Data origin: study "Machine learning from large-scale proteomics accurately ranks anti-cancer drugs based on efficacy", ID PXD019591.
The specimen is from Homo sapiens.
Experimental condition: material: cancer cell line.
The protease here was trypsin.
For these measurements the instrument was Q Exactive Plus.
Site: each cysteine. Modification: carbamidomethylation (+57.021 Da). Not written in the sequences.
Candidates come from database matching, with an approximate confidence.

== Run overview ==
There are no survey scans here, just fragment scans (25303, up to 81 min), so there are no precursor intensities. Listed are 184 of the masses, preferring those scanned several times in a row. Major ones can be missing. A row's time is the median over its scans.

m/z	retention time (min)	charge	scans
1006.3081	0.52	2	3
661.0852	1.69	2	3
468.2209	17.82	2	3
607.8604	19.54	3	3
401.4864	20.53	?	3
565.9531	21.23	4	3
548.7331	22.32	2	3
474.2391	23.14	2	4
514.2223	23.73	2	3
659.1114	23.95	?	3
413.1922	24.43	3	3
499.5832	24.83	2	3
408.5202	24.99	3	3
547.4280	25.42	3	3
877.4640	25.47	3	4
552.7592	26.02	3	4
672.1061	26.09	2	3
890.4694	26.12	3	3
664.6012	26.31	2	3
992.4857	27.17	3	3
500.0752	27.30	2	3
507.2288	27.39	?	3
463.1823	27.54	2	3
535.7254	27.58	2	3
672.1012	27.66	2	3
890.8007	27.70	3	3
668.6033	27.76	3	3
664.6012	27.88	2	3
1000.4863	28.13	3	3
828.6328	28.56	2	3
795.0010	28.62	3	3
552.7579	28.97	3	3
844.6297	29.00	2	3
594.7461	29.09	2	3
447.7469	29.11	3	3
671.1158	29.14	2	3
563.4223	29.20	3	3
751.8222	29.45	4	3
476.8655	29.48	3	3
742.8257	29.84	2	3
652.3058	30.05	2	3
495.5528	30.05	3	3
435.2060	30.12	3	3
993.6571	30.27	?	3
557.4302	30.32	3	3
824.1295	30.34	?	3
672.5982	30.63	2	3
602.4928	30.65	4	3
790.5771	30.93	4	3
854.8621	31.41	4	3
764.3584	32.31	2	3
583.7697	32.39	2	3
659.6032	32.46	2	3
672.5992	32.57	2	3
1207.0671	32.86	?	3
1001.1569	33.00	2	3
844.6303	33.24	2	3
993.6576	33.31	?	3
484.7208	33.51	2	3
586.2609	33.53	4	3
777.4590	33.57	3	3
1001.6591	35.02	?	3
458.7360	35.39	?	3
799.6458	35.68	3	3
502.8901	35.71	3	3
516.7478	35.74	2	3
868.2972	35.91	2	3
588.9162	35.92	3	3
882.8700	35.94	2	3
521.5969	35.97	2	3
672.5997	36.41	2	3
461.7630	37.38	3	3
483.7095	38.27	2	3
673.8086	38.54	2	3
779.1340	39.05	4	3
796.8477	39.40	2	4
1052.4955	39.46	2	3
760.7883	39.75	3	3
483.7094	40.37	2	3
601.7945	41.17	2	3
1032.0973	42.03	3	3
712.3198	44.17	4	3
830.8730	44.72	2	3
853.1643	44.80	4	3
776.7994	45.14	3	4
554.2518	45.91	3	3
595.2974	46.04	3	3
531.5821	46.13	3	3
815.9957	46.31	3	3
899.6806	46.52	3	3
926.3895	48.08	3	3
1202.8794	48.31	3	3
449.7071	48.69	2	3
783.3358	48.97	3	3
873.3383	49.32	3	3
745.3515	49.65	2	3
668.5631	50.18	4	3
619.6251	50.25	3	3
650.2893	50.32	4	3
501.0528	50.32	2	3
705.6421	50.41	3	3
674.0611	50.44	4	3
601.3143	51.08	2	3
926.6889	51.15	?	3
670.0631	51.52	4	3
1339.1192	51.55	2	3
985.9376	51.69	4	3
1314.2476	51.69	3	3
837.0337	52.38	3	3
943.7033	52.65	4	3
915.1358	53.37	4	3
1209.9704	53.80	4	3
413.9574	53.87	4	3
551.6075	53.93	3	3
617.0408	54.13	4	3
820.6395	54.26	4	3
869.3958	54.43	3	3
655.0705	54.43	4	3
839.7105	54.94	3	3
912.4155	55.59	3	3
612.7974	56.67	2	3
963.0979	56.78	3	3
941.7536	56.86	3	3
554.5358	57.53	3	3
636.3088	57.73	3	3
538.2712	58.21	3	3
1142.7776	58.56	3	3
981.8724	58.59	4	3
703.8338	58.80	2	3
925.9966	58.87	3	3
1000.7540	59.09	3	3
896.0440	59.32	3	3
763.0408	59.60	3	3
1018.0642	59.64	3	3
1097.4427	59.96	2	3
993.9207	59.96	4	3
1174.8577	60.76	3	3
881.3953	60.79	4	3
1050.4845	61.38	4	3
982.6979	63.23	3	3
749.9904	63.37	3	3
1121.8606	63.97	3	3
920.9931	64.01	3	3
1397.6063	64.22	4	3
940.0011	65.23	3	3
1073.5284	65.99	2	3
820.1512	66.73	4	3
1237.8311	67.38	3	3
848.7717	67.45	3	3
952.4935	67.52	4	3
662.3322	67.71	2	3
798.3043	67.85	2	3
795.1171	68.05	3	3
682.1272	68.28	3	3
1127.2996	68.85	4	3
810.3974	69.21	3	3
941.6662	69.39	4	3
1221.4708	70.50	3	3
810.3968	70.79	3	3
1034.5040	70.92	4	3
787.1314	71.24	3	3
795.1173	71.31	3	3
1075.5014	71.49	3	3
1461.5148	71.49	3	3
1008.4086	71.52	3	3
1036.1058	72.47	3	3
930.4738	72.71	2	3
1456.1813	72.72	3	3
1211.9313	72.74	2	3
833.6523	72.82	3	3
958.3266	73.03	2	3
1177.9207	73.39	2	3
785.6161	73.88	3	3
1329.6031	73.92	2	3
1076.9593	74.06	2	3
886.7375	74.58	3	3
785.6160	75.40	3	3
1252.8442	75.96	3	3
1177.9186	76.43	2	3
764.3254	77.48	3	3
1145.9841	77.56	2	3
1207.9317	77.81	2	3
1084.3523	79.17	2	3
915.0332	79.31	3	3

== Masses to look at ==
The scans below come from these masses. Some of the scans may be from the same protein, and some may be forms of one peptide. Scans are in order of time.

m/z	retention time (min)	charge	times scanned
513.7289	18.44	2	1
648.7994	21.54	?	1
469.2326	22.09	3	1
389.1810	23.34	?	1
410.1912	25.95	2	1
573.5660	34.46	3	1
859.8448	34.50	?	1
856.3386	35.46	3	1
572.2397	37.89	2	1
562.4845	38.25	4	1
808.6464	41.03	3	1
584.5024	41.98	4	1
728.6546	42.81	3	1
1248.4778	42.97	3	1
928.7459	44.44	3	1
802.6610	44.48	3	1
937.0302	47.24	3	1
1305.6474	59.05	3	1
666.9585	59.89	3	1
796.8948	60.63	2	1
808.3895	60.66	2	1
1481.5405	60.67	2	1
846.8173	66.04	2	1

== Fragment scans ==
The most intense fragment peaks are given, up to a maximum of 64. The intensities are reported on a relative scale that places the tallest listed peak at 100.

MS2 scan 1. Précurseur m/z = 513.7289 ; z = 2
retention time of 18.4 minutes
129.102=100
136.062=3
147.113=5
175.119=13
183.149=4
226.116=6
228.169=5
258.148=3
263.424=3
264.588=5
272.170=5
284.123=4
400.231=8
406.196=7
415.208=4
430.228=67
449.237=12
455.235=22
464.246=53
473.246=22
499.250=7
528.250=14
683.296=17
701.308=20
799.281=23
Shortlist:
- VKDSS[+79.9663]PGEK (confidence 80%)
- VKDS[+79.9663]SPGEK (confidence 15%)
The doubt is over which residue is modified.
From: Protein SCAF11 (SCAF11, Q99590)
Peak annotations for the leading candidate: 129.102 y1-18, 430.228 b4, 799.281 y7, 701.308 y7-98, 499.250 b5-98, 147.113 y1, 228.169 b2, 284.123 internal-PGE, 415.208 y8-98^2, 258.148 y2-18

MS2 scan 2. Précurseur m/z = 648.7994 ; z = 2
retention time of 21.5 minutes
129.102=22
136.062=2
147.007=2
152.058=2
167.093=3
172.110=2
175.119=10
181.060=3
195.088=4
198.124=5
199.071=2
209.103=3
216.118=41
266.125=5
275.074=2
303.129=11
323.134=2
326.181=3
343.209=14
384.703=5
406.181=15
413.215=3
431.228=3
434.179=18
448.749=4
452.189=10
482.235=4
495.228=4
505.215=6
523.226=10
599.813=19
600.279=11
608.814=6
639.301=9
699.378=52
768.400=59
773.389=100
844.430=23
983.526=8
Shortlist:
- SQSKS[+79.9663]PTGTPAR (confidence 99%)
From: Transformer-2 protein homolog alpha (TRA2A, Q13595)
Peak annotations: 768.400 y8-98, 699.378 y7, 599.813 parent-98^2, 343.209 y3, 303.129 b3, 175.119 y1, 983.526 y10-98, 384.703 y8-98^2, 448.749 y9-98^2, 431.228 b4, 413.215 b4-18, 326.181 y3-17, 199.071 b2-17

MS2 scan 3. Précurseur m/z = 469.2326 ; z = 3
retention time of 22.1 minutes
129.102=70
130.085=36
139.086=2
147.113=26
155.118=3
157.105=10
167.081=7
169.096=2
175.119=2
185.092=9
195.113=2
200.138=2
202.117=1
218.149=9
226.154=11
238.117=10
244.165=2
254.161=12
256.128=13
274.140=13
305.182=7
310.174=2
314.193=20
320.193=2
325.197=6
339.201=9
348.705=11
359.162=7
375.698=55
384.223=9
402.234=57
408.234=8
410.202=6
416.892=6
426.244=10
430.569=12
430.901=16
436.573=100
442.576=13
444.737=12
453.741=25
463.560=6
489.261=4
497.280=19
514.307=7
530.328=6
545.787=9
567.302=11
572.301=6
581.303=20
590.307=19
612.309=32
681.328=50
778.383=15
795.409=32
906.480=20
Shortlist:
- RPATADS[+79.9663]PKPSAK (confidence 99%)
From: Protein ENL (MLLT1, Q03111)
Peak annotations: 436.573 parent-98^3, 129.102 y1-18, 402.234 y4, 681.328 b7-98, 130.085 y1-17, 612.309 b6, 147.113 y1, 453.741 b9-98^2, 906.480 b9-98, 314.193 y6^2, 581.303 b12-98^2, 497.280 b5, 778.383 b8-98, 256.128 internal-PSA, 254.161 b2, 348.705 y7-98^2, 226.154 internal-PK, 238.117 internal-PSA-18, 426.244 b4, 218.149 y2, 185.092 internal-PS, 384.223 y4-18, 545.787 b11-98^2, 408.234 b4-18, 167.081 internal-PS-18, 305.182 y3, 530.328 y5, 325.197 b3, 463.560 parent-17^3, 169.096 internal-PA, 200.138 y2-18

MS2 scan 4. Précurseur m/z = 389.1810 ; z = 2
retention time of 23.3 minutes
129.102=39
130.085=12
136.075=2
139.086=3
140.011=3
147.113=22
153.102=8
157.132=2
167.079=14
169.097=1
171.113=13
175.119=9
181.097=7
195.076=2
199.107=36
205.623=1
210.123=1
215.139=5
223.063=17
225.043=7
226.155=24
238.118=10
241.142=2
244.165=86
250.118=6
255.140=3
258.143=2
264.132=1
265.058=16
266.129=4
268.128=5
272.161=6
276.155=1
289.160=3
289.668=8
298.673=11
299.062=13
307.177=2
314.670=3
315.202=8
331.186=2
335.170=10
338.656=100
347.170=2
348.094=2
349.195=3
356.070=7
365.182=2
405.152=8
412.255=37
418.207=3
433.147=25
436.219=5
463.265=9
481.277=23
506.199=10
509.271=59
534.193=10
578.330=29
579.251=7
Shortlist:
- TPS[+79.9663]PAPK (confidence 99%)
From: Isoform 2 of 28S rRNA (cytosine-C(5))-methyltransferase (NSUN5, Q96P11-2) (or a close relative)
Peak annotations: 338.656 y6^2, 244.165 y2, 129.102 y1-18, 412.255 y4, 199.107 b2, 578.330 y6-98, 433.147 internal-PS[+79.9663]PA, 226.155 y2-18, 481.277 y5-98, 147.113 y1, 265.058 internal-PS[+79.9663], 171.113 a2, 130.085 y1-17, 534.193 b5, 506.199 a5, 315.202 y3, 289.668 y6-98^2, 579.251 y5, 181.097 b2-18, 436.219 b5-98, 268.128 b3-98, 365.182 b4-98, 348.094 b3-18, 241.142 y5-98^2, 169.097 internal-PA

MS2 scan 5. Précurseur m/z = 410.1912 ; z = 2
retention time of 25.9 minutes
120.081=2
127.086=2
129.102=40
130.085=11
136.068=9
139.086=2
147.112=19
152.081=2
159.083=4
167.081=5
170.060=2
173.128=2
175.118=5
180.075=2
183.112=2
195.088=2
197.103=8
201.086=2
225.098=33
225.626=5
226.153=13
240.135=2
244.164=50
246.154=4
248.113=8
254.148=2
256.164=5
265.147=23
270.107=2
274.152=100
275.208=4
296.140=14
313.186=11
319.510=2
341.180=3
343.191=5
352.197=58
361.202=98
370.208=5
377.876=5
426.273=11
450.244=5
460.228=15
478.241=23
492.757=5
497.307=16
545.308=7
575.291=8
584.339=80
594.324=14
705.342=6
Shortlist:
- HSAIS[+79.9663]PK (confidence 95%)
From: Zinc finger CCCH domain-containing protein 8 (ZC3H8, Q8N5P1)
Peak annotations: 361.202 parent-98^2, 584.339 y6-98, 244.164 y2, 129.102 y1-18, 225.098 b2, 478.241 b5-98, 147.112 y1, 497.307 y5-98, 296.140 b3, 226.153 y2-18, 130.085 y1-17, 426.273 y4-98, 313.186 y3-98, 197.103 a2, 575.291 b6-98

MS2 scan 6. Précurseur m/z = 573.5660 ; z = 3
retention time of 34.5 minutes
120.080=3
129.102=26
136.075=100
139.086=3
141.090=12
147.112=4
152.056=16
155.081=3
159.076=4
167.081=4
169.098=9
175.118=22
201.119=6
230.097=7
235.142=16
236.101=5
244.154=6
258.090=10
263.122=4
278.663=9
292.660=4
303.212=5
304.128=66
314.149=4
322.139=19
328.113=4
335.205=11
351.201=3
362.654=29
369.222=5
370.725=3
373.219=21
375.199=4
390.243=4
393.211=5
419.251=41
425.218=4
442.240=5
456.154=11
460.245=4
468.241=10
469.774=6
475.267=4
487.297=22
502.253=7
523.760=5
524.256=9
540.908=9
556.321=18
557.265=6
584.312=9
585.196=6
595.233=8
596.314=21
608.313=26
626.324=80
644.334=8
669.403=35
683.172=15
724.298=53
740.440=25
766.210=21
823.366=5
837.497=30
Shortlist:
- PCS[+79.9663]EETPAIS[+79.9663]PSKR (confidence 99%)
From: Isoform 2 of Deoxyuridine 5'-triphosphate nucleotidohydrolase, mitochondrial (DUT, P33316-2)
Peak annotations: 419.251 y8-98^2, 669.403 y6-98, 837.497 y8-98, 740.440 y7-98, 487.297 y4, 175.118 y1, 766.210 b6-18, 373.219 y3-17, 556.321 y5-98, 683.172 b5, 335.205 y6-98^2, 456.154 b4-98, 468.241 y8^2, 258.090 b2, 278.663 y5-98^2, 540.908 parent-98^3, 230.097 a2, 469.774 y9-98^2, 244.154 y4^2, 585.196 b5-98, 303.212 y2, 390.243 y3, 370.725 y7-98^2

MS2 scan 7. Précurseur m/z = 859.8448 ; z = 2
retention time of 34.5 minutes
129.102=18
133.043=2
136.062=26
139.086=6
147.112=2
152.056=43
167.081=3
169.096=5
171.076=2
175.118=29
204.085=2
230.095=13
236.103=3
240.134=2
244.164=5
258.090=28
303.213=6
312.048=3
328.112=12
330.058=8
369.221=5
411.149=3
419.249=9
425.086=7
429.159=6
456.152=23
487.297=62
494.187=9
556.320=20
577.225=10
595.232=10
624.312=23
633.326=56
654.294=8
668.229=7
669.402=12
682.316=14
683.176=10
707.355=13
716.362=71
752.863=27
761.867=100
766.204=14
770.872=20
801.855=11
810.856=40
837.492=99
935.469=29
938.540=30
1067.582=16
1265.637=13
Same neutral mass as scan 6, in a different charge state and at about the same time. The peaks in common include that scan's b2, b5, y1, y2 and y4.
Shortlist:
- PCS[+79.9663]EETPAIS[+79.9663]PSKR (confidence 99%)
From: Isoform 2 of Deoxyuridine 5'-triphosphate nucleotidohydrolase, mitochondrial (DUT, P33316-2)
Peak annotations: 837.492 y8-98, 487.297 y4, 810.856 parent-98^2, 938.540 y9-98, 175.118 y1, 935.469 y8, 258.090 b2, 456.152 b4-98, 556.320 y5-98, 1067.582 y10-98, 682.316 y12-98^2, 766.204 b6-18, 230.095 a2, 669.402 y6-98, 683.176 b5, 419.249 y8-98^2, 654.294 y5, 425.086 b3, 303.213 y2, 169.096 internal-PA, 133.043 imm(C(cam))

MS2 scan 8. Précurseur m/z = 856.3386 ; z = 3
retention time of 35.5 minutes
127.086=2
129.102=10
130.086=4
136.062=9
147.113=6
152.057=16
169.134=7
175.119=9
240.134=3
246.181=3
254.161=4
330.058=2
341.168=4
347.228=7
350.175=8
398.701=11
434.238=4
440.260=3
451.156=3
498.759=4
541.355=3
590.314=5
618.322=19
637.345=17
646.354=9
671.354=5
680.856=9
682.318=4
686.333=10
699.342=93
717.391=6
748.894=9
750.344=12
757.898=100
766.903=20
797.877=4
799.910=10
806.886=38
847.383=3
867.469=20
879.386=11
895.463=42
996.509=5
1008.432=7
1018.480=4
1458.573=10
Shortlist:
- RPTETNPVTS[+79.9663]NS[+79.9663]DEECNETVK (confidence 98%)
From: Transcriptional regulator ATRX (ATRX, P46100)
Peak annotations: 699.342 b6, 895.463 b8, 867.469 a8, 750.344 y6, 398.701 b7^2, 879.386 y7, 129.102 y1-18, 350.175 b6^2, 347.228 y3, 1008.432 y8, 147.113 y1, 590.314 y5, 996.509 b9, 130.086 y1-17, 341.168 b6-18^2, 682.318 b6-17, 254.161 b2, 498.759 b9^2, 246.181 y2

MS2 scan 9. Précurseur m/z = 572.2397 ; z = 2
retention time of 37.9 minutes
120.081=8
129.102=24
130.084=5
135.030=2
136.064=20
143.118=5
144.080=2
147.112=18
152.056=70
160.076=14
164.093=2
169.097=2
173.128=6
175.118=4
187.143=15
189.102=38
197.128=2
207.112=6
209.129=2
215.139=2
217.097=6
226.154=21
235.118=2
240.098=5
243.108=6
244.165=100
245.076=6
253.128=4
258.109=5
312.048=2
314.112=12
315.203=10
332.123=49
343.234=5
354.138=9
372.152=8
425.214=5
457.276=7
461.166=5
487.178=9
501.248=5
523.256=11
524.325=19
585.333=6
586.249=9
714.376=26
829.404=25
Shortlist:
- S[+79.9663]FDEQNVPK (confidence 99%)
From: Supervillin (SVIL, O95425)
Peak annotations: 244.165 y2, 332.123 b3-98, 714.376 y6, 829.404 y7, 129.102 y1-18, 226.154 y2-18, 147.112 y1, 354.138 internal-EQN-18, 487.178 internal-DEQN, 120.081 imm(F), 372.152 internal-EQN, 457.276 y4, 585.333 y5, 217.097 b2-98, 245.076 internal-DE, 243.108 internal-QN, 240.098 internal-EQ-18, 343.234 y3, 130.084 y1-17, 461.166 b4-98, 258.109 internal-EQ, 197.128 internal-VP

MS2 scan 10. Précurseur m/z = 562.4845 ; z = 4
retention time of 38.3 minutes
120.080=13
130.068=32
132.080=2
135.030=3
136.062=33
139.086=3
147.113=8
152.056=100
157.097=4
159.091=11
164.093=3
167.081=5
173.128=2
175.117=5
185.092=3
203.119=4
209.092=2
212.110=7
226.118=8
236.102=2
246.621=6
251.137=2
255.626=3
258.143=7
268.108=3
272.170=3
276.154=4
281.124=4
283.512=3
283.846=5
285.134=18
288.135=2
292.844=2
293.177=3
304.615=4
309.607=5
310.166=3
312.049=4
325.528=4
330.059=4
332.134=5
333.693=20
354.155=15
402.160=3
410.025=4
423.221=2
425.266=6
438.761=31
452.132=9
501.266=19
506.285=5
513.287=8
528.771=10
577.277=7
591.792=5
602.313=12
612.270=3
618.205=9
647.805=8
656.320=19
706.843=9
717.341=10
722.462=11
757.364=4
Shortlist:
- FHS[+79.9663]PSTTWS[+79.9663]PNKDTPQEK (confidence 98%)
From: Protein SCAF11 (SCAF11, Q99590)
Peak annotations: 130.068 y2-17^2, 501.266 y4, 656.320 y11-98^2, 285.134 b2, 354.155 b3-98, 120.080 imm(F), 602.313 y5, 159.091 imm(W), 528.771 y9^2, 717.341 y6, 452.132 b3, 706.843 y12-98^2, 618.205 b5-18, 147.113 y1, 258.143 y2-18, 309.607 b5-18^2, 757.364 y13-98^2, 276.154 y2, 612.270 y10^2, 251.137 y4^2, 423.221 y7^2

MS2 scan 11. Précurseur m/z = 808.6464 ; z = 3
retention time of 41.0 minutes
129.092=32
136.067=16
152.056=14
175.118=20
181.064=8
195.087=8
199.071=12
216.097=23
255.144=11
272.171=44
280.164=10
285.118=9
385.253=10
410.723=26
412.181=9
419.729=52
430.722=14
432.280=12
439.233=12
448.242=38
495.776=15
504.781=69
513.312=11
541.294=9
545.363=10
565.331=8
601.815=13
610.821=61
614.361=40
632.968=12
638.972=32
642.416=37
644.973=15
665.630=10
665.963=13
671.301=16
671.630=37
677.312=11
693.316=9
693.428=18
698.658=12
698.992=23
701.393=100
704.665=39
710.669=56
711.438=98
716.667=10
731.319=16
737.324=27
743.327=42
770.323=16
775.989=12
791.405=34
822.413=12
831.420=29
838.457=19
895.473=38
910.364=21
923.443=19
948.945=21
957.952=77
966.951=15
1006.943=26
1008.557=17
Shortlist:
- TNS[+79.9663]S[+79.9663]DSERS[+79.9663]PDLGHSTQIPR (confidence 75%)
- TNS[+79.9663]S[+79.9663]DS[+79.9663]ERSPDLGHSTQIPR (confidence 15%)
The doubt is over which residue is modified.
From: Phosphofurin acidic cluster sorting protein 1 (PACS1, Q6VY07)
Peak annotations for the leading candidate: 701.393 y6, 504.781 y9^2, 610.821 y11^2, 419.729 y7^2, 272.171 y2, 614.361 y5, 895.473 y8, 448.242 y8^2, 831.420 y15-98^2, 410.723 y7-18^2, 216.097 b2, 175.118 y1, 838.457 y7, 1008.557 y9, 495.776 y9-18^2, 601.815 y11-18^2, 775.989 parent-98^3, 439.233 y8-18^2, 199.071 b2-17, 513.312 y4, 255.144 y2-17, 385.253 y3, 285.118 b3-98, 195.087 internal-GH

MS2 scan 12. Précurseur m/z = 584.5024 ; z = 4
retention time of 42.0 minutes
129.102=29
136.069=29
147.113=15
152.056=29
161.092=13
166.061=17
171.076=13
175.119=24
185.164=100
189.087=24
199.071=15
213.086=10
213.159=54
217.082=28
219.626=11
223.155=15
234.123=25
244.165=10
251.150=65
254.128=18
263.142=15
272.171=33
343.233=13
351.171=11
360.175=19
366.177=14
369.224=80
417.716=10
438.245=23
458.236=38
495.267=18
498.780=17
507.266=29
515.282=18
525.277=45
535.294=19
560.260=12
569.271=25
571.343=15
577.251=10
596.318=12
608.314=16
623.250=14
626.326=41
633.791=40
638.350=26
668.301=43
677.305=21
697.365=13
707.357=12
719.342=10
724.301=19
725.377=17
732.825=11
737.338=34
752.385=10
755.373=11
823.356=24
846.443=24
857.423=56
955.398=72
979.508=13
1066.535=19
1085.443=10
Shortlist:
- LHDFLAHSSEESEETSS[+79.9663]PPR (confidence 99%)
From: Transcriptional regulator ATRX (ATRX, P46100)
Peak annotations: 369.224 y3, 251.150 b2, 525.277 y5-98, 668.301 b12-18^2, 626.326 b5, 633.791 b11^2, 272.171 y2, 569.271 b10^2, 175.119 y1, 438.245 y4-98, 677.305 b12^2, 724.301 y6, 608.314 b5-18, 223.155 a2, 263.142 y5-98^2, 623.250 y5, 366.177 b3, 697.365 b6, 560.260 b10-18^2, 219.626 y4-98^2, 755.373 y7-98, 732.825 b13-18^2, 417.716 b7^2

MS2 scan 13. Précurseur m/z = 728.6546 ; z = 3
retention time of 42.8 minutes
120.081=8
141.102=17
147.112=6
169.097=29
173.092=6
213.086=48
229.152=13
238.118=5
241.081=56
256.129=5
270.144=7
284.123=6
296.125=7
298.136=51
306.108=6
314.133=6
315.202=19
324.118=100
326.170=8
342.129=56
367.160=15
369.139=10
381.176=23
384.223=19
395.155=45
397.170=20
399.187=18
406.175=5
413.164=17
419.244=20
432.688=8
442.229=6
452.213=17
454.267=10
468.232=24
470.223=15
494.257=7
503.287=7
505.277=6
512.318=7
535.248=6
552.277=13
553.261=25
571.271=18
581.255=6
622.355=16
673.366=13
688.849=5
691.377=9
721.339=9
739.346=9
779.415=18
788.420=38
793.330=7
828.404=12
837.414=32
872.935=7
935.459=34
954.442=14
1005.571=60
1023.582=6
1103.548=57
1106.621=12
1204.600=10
Shortlist:
- [+42.0106]-S[+79.9663]ETAPAETATPAPVEKS[+79.9663]PAK (confidence 90%)
- [+42.0106]-SET[+79.9663]APAETATPAPVEKS[+79.9663]PAK (confidence 10%)
The doubt is over which residue is modified.
From: Histone H1.5 (H1-5, P16401)
Peak annotations for the leading candidate: 1005.571 y10-98, 1103.548 y10, 342.129 b3-98, 241.081 b2-98, 788.420 y16-98^2, 935.459 y8, 837.414 y16^2, 169.097 internal-AP, 468.232 y8^2, 419.244 y8-98^2, 315.202 y3, 384.223 y4-98, 571.271 internal-PAETAT, 399.187 internal-ETAP, 413.164 b4-98, 141.102 internal-AP-28, 622.355 internal-PAPVEK, 470.223 internal-PAETA, 552.277 y10^2, 1106.621 y11-98, 828.404 y16-18^2, 1204.600 y11, 454.267 internal-PVEK, 721.339 y6-18, 739.346 y6, 326.170 internal-PVE, 503.287 y10-98^2, 494.257 internal-PAPVE, 512.318 y5-98, 270.144 internal-TAP, 872.935 y17^2, 147.112 y1, 581.255 b6-98, 173.092 internal-TA, 688.849 y13^2

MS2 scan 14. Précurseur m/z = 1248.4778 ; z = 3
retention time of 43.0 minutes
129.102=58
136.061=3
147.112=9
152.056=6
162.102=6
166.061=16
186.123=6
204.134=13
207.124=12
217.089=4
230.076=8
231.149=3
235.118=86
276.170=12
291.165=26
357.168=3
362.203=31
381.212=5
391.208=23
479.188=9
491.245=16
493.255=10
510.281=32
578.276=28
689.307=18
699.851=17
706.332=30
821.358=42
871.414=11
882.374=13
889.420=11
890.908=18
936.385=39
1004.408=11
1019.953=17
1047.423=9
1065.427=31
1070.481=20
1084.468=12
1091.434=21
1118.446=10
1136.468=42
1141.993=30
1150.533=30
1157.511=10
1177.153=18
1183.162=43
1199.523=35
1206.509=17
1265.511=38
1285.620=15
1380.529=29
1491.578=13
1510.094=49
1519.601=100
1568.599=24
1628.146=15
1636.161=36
Shortlist:
- FKPHPSNMMSKLS[+79.9663]S[+79.9663]EDEEEDEAEDDQSEASGK (confidence 95%)
From: Neuroguidin (NGDN, Q8NEJ9)
Peak annotations: 235.118 internal-PH, 129.102 y1-18, 821.358 y8, 1136.468 y11, 936.385 y9, 1265.511 y12, 510.281 b4, 1065.427 y10, 362.203 y4, 706.332 y7, 1380.529 y13, 578.276 y6, 291.165 y3, 1568.599 y28-98^2, 1070.481 b9, 689.307 y7-17, 699.851 b12^2, 491.245 y5, 1285.620 b11, 204.134 y2, 1491.578 y14-18, 882.374 b15-98^2, 276.170 b2, 207.124 internal-PH-28, 1004.408 b17-98^2, 1118.446 y11-18, 493.255 b4-17, 1157.511 b10, 1047.423 y10-18, 147.112 y1, 186.123 y2-18

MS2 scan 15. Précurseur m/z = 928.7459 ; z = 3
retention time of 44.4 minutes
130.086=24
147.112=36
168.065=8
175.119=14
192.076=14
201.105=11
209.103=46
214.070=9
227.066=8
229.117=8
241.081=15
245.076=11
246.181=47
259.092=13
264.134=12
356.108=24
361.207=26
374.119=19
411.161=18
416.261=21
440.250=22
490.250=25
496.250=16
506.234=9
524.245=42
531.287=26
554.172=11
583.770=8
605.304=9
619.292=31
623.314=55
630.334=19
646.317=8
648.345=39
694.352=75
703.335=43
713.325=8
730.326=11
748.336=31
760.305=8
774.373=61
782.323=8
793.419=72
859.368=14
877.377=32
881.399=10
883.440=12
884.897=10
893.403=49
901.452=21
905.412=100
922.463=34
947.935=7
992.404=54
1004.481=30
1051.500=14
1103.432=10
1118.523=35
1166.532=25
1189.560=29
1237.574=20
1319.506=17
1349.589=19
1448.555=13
Shortlist:
- AHPLTQPSS[+79.9663]PPNQCANVMAGDDQIR (confidence 80%)
- AHPLTQPS[+79.9663]SPPNQCANVMAGDDQIR (confidence 15%)
The doubt is over which residue is modified.
From: Methylcytosine dioxygenase TET1 (TET1, Q8NFU7)
Peak annotations for the leading candidate: 905.412 y8, 774.373 y7, 893.403 y16^2, 209.103 b2, 703.335 y6, 648.345 b6, 1118.523 y10, 1004.481 y9, 1189.560 y11, 531.287 y4, 440.250 internal-PLTQ, 416.261 y3, 901.452 b9-98, 630.334 b6-18, 1349.589 y12, 175.119 y1, 730.326 y13-18^2, 884.897 y16-17^2, 605.304 b12-98^2, 646.317 y5

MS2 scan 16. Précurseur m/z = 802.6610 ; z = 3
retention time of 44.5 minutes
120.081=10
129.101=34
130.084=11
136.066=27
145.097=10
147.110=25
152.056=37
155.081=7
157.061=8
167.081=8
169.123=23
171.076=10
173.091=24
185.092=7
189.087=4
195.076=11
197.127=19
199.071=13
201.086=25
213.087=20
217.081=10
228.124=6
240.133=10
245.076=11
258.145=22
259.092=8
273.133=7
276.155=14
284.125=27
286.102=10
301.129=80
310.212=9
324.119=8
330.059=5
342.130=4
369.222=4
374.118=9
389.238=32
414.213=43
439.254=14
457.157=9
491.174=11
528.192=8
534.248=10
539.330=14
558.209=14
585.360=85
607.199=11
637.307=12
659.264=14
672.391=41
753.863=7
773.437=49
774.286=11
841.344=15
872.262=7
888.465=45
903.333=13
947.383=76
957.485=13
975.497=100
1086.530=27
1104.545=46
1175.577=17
Shortlist:
- SSSNDS[+79.9663]VDEETAESDTSPVLEK (confidence 80%)
- SS[+79.9663]SNDSVDEETAESDTSPVLEK (confidence 10%)
The doubt is over which residue is modified.
From: Protein SCAF11 (SCAF11, Q99590)
Peak annotations for the leading candidate: 975.497 y9, 585.360 y5, 773.437 y7, 1104.545 y10, 888.465 y8, 672.391 y6, 129.101 y1-18, 389.238 y3, 1086.530 y10-18, 147.110 y1, 201.086 internal-AE, 173.091 internal-TA, 258.145 y2-18, 197.127 internal-PV, 1175.577 y11, 659.264 b7-98, 439.254 internal-PVLE, 276.155 y2, 903.333 b9-98, 957.485 y9-18, 199.071 internal-ES-18, 491.174 b5, 245.076 internal-DE, 130.084 y1-17, 774.286 b8-98, 217.081 internal-ES, 145.097 internal-TA-28, 171.076 internal-TS-18, 310.212 internal-PVL, 374.118 internal-DEE, 259.092 internal-EE, 157.061 b2-18, 167.081 internal-SP-18, 155.081 internal-TA-18, 185.092 internal-SP, 872.262 b8, 189.087 internal-TS

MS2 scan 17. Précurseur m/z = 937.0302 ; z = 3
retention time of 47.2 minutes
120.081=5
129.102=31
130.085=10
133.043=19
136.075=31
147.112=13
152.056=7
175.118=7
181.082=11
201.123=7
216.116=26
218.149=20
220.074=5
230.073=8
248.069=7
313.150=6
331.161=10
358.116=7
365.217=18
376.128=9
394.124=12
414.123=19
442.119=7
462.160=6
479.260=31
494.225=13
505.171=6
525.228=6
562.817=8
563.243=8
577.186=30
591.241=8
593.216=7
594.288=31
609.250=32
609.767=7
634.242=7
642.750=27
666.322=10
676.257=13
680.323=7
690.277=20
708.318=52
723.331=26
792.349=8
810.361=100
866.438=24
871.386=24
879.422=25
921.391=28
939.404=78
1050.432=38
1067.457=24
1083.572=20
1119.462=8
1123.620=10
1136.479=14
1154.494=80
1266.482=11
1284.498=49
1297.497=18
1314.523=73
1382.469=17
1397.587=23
Shortlist:
- SKDYDVYS[+79.9663]DNDICSQESEDNFAK (confidence 99%)
From: Zinc finger CCCH domain-containing protein 8 (ZC3H8, Q8N5P1)
Peak annotations: 810.361 y7, 1154.494 y10, 939.404 y8, 1314.523 y11, 708.318 b6, 1284.498 b11-98, 1050.432 y9-17, 609.250 b5, 136.075 imm(Y), 594.288 y5, 479.260 y4, 129.102 y1-18, 921.391 y8-18, 642.750 b11-98^2, 723.331 y6, 871.386 b7, 1067.457 y9, 1397.587 b12-98, 218.149 y2, 133.043 imm(C(cam)), 365.217 y3, 1382.469 b11, 1136.479 y10-18, 494.225 b4, 147.112 y1, 394.124 internal-DYD, 331.161 b3, 130.085 y1-17, 376.128 internal-CSQ, 591.241 b5-18, 792.349 y7-18, 358.116 internal-CSQ-18, 680.323 a6, 248.069 internal-CS, 201.123 y2-17, 525.228 y9-18^2, 313.150 b3-18, 505.171 internal-CSQE, 120.081 imm(F), 220.074 internal-CS-28

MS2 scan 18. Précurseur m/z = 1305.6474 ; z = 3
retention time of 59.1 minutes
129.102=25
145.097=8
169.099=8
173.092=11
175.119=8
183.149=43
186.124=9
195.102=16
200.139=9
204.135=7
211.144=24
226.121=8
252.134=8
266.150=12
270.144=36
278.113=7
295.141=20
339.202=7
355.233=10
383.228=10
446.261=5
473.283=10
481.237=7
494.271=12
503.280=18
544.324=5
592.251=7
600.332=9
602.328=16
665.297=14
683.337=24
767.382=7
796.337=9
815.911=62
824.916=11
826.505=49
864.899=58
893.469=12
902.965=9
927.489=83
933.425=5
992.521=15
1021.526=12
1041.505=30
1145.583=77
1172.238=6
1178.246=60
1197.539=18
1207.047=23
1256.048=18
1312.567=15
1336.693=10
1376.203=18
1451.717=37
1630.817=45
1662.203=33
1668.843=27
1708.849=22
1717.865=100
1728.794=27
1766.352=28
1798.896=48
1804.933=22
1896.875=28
Shortlist:
- TAPLPPASQTTPLQMALN[+0.9840]GKPAPPPQS[+79.9663]QSPEVEQLGR (confidence 65%)
- TAPLPPASQTTPLQMALNGKPAPPPQSQS[+79.9663]PEVEQLGR at M+1 (confidence 10%)
- TAPLPPASQ[+0.9840]TTPLQMALNGKPAPPPQS[+79.9663]QSPEVEQLGR (confidence 10%)
From: Nuclear pore complex protein Nup98-Nup96 (NUP98, P52948)
Peak annotations for the leading candidate: 1717.865 y33-98^2, 927.489 y8, 1145.583 b12-17, 815.911 y15-98^2, 864.899 y15^2, 1798.896 y17-98, 1630.817 y15-98, 183.149 internal-PL-28, 270.144 b3, 1041.505 y19^2, 1896.875 y17, 1728.794 y15, 211.144 internal-PL, 602.328 y5, 992.521 y19-98^2, 266.150 internal-PPA, 173.092 b2, 355.233 a4, 473.283 y4, 383.228 b4, 186.124 internal-GK, 169.099 internal-AP, 175.119 y1, 145.097 a2, 252.134 b3-18, 481.237 internal-PPASQ, 339.202 internal-PLQ, 767.382 y14-98^2

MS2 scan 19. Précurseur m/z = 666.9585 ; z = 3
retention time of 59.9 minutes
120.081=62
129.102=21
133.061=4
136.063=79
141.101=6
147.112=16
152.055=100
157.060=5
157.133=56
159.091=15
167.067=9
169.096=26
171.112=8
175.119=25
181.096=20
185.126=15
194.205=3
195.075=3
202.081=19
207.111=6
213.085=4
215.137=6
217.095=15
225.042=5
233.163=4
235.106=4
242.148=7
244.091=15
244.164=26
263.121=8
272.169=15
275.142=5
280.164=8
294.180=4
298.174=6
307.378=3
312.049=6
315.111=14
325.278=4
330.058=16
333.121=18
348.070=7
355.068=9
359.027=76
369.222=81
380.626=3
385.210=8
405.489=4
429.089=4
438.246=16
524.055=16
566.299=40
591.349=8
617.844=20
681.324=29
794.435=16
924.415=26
Shortlist:
- NSMPTVSFLDQDQS[+79.9663]PPR (confidence 90%)
From: Rho GTPase-activating protein 32 (ARHGAP32, A7KAX9)
Peak annotations: 369.222 y3, 120.081 imm(F), 566.299 y5-98, 681.324 y6-98, 924.415 y8-98, 175.119 y1, 202.081 b2, 333.121 b3, 438.246 y4-98, 272.169 y2, 315.111 b3-18, 280.164 internal-PTV-18, 298.174 internal-PTV

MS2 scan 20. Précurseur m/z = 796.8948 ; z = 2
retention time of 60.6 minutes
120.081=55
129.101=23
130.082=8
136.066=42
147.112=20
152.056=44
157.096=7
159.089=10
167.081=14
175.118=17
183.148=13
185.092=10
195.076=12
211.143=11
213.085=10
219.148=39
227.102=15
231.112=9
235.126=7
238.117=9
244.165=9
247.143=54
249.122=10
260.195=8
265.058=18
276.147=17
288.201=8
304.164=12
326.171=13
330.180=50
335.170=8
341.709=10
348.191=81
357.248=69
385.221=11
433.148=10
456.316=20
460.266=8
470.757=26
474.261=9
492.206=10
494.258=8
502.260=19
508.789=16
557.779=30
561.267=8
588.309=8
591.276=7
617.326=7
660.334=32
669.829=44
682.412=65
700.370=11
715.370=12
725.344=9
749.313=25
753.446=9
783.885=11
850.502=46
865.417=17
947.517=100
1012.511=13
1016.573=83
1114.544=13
Shortlist:
- VFTMPS[+79.9663]PAPEVPLK (confidence 99%)
From: Nuclear pore complex protein Nup98-Nup96 (NUP98, P52948)
Peak annotations: 1016.573 y10-98, 348.191 b3, 357.248 y3, 682.412 y6, 120.081 imm(F), 247.143 b2, 330.180 b3-18, 850.502 y8, 219.148 a2, 557.779 y10^2, 129.101 y1-18, 456.316 y4, 147.112 y1, 265.058 internal-PS[+79.9663], 508.789 y10-98^2, 227.102 internal-PE, 183.148 internal-PL-28, 326.171 internal-PEV, 1114.544 y10, 211.143 internal-PL, 433.148 internal-PS[+79.9663]PA, 249.122 internal-FT, 753.446 y7, 231.112 internal-FT-18, 494.258 internal-PAPEV, 460.266 y9-98^2, 260.195 y2

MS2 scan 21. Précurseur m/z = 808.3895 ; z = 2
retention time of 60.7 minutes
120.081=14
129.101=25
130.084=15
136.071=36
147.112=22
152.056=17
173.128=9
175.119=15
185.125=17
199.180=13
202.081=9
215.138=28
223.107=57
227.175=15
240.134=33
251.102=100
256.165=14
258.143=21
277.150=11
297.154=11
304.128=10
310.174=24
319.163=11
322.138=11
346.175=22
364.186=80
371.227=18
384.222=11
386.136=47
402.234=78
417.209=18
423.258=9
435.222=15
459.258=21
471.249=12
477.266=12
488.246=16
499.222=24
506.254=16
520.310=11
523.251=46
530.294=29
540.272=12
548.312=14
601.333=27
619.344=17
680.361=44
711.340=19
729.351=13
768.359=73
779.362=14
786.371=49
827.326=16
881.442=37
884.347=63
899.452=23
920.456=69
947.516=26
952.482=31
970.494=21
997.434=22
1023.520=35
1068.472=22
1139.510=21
Shortlist:
- SYLLAALGGNSS[+79.9663]PSAK (confidence 95%)
From: Large ribosomal subunit protein P2 (RPLP2, P05387)
Peak annotations: 251.102 b2, 364.186 b3, 402.234 y4, 884.347 y9, 223.107 a2, 786.371 y9-98, 530.294 b5-18, 601.333 b6-18, 129.101 y1-18, 499.222 y10^2, 899.452 y10-98, 147.112 y1, 1068.472 y11, 997.434 y10, 346.175 b3-18, 1139.510 y12, 970.494 y11-98, 459.258 b4-18, 619.344 b6, 827.326 y8, 227.175 internal-LL, 130.084 y1-17, 548.312 b5, 256.165 internal-LAA, 729.351 y8-98, 199.180 internal-LL-28, 471.249 y5-98, 477.266 b4, 384.222 y4-18, 520.310 a5, 202.081 internal-NS

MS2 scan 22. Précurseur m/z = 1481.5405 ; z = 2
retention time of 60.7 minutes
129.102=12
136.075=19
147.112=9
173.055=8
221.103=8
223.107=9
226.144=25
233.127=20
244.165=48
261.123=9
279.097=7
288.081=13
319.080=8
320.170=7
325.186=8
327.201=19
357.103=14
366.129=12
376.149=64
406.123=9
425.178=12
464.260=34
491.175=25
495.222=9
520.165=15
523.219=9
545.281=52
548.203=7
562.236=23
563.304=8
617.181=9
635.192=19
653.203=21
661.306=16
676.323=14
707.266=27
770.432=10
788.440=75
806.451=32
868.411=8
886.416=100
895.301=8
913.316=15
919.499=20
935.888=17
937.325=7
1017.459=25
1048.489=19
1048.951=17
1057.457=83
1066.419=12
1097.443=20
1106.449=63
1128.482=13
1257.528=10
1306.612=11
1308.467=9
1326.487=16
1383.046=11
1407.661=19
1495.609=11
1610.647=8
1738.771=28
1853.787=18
Shortlist:
- DGDSYDPYDFS[+79.9663]DTEEEMPQVHT[+79.9663]PK (confidence 85%)
- DGDSYDPY[+79.9663]DFSDTEEEMPQVHT[+79.9663]PK (confidence 10%)
The doubt is over which residue is modified.
From: DNA replication licensing factor MCM3 (MCM3, P25205)
Peak annotations for the leading candidate: 886.416 y7, 788.440 y7-98, 376.149 internal-YDP, 1106.449 y18-98^2, 244.165 y2, 464.260 y4-98, 1017.459 y8, 491.175 internal-DPYD, 562.236 y4, 653.203 b6, 233.127 internal-PY-28, 327.201 y3-98, 635.192 b6-18, 136.075 imm(Y), 1407.661 y12-98, 661.306 y5, 913.316 b8, 520.165 b5-18, 357.103 b4-18, 288.081 b3, 1128.482 y9-18, 366.129 internal-DSY, 129.102 y1-18, 425.178 y3, 1306.612 y11-98, 1257.528 y10-18, 523.219 internal-PYDF, 261.123 internal-PY, 147.112 y1, 173.055 b2, 895.301 b8-18, 319.080 internal-HT[+79.9663], 868.411 y7-18, 325.186 internal-PQV, 279.097 internal-YD

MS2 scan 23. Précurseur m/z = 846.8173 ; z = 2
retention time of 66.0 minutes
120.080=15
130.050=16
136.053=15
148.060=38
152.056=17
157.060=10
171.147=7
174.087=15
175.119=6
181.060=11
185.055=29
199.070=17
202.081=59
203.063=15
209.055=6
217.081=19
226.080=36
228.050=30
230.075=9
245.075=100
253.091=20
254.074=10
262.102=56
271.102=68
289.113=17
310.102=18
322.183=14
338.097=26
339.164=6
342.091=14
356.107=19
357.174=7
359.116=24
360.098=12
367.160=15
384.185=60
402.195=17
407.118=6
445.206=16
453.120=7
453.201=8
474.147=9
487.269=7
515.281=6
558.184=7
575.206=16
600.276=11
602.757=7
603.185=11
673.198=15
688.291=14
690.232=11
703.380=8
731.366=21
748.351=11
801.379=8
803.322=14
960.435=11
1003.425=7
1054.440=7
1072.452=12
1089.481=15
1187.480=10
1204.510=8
Shortlist:
- NSSLLS[+79.9663]FDNEDENE (confidence 99%)
From: Uncharacterized protein KIAA1143 (KIAA1143, Q96AT1)
Peak annotations: 245.075 y2-17, 271.102 b3-18, 384.185 b4-18, 202.081 b2, 262.102 y2, 148.060 y1, 185.055 b2-17, 359.116 internal-DNE, 731.366 b7-98, 402.195 b4, 289.113 b3, 130.050 y1-18, 174.087 a2, 1089.481 b10-98, 120.080 imm(F), 960.435 b9-98, 474.147 internal-DNED, 230.075 internal-DN, 1204.510 b11-98, 515.281 b5

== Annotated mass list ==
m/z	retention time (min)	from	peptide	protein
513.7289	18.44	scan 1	VKDSS[+79.9663]PGEK (site uncertain)	SCAF11
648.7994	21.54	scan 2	SQSKS[+79.9663]PTGTPAR	TRA2A
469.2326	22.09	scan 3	RPATADS[+79.9663]PKPSAK	MLLT1
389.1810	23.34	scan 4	TPS[+79.9663]PAPK	NSUN5 (or a close relative)
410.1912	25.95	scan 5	HSAIS[+79.9663]PK	ZC3H8
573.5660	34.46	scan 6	PCS[+79.9663]EETPAIS[+79.9663]PSKR	DUT
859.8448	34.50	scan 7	PCS[+79.9663]EETPAIS[+79.9663]PSKR	DUT
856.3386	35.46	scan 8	RPTETNPVTS[+79.9663]NS[+79.9663]DEECNETVK	ATRX
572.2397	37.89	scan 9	S[+79.9663]FDEQNVPK	SVIL
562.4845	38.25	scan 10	FHS[+79.9663]PSTTWS[+79.9663]PNKDTPQEK	SCAF11
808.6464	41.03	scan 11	TNS[+79.9663]S[+79.9663]DSERS[+79.9663]PDLGHSTQIPR (site uncertain)	PACS1
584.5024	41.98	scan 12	LHDFLAHSSEESEETSS[+79.9663]PPR	ATRX
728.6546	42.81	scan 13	[+42.0106]-S[+79.9663]ETAPAETATPAPVEKS[+79.9663]PAK (site uncertain)	H1-5
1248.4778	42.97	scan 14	FKPHPSNMMSKLS[+79.9663]S[+79.9663]EDEEEDEAEDDQSEASGK	NGDN
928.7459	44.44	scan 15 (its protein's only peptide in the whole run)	AHPLTQPSS[+79.9663]PPNQCANVMAGDDQIR (site uncertain)	TET1 (rests on one peptide)
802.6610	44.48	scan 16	SSSNDS[+79.9663]VDEETAESDTSPVLEK (site uncertain)	SCAF11
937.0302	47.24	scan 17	SKDYDVYS[+79.9663]DNDICSQESEDNFAK	ZC3H8
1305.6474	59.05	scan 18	TAPLPPASQTTPLQMALN[+0.9840]GKPAPPPQS[+79.9663]QSPEVEQLGR (modification uncertain)	NUP98
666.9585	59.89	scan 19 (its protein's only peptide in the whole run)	NSMPTVSFLDQDQS[+79.9663]PPR	ARHGAP32 (rests on one peptide)
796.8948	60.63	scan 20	VFTMPS[+79.9663]PAPEVPLK	NUP98
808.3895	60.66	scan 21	SYLLAALGGNSS[+79.9663]PSAK	RPLP2
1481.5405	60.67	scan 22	DGDSYDPYDFS[+79.9663]DTEEEMPQVHT[+79.9663]PK (site uncertain)	MCM3
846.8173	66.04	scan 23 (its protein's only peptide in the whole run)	NSSLLS[+79.9663]FDNEDENE	KIAA1143 (rests on one peptide)

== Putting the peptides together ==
- Scans 1, 10 and 16: 3 peptides of Protein SCAF11 (SCAF11, Q99590). These scans cover residues 400-421, 794-811 and 898-906 of its 1463 residues.
- Scans 5 and 17: 2 peptides of Zinc finger CCCH domain-containing protein 8 (ZC3H8, Q8N5P1). These scans cover residues 55-61 and 70-92 of its 291 residues.
- Scans 8 and 12: 2 peptides of Transcriptional regulator ATRX (ATRX, P46100). These scans cover residues 18-37 and 666-686 of its 2492 residues.
- Scans 18 and 20: 2 peptides of Nuclear pore complex protein Nup98-Nup96 (NUP98, P52948). These scans cover residues 906-942 and 1094-1107 of its 1817 residues.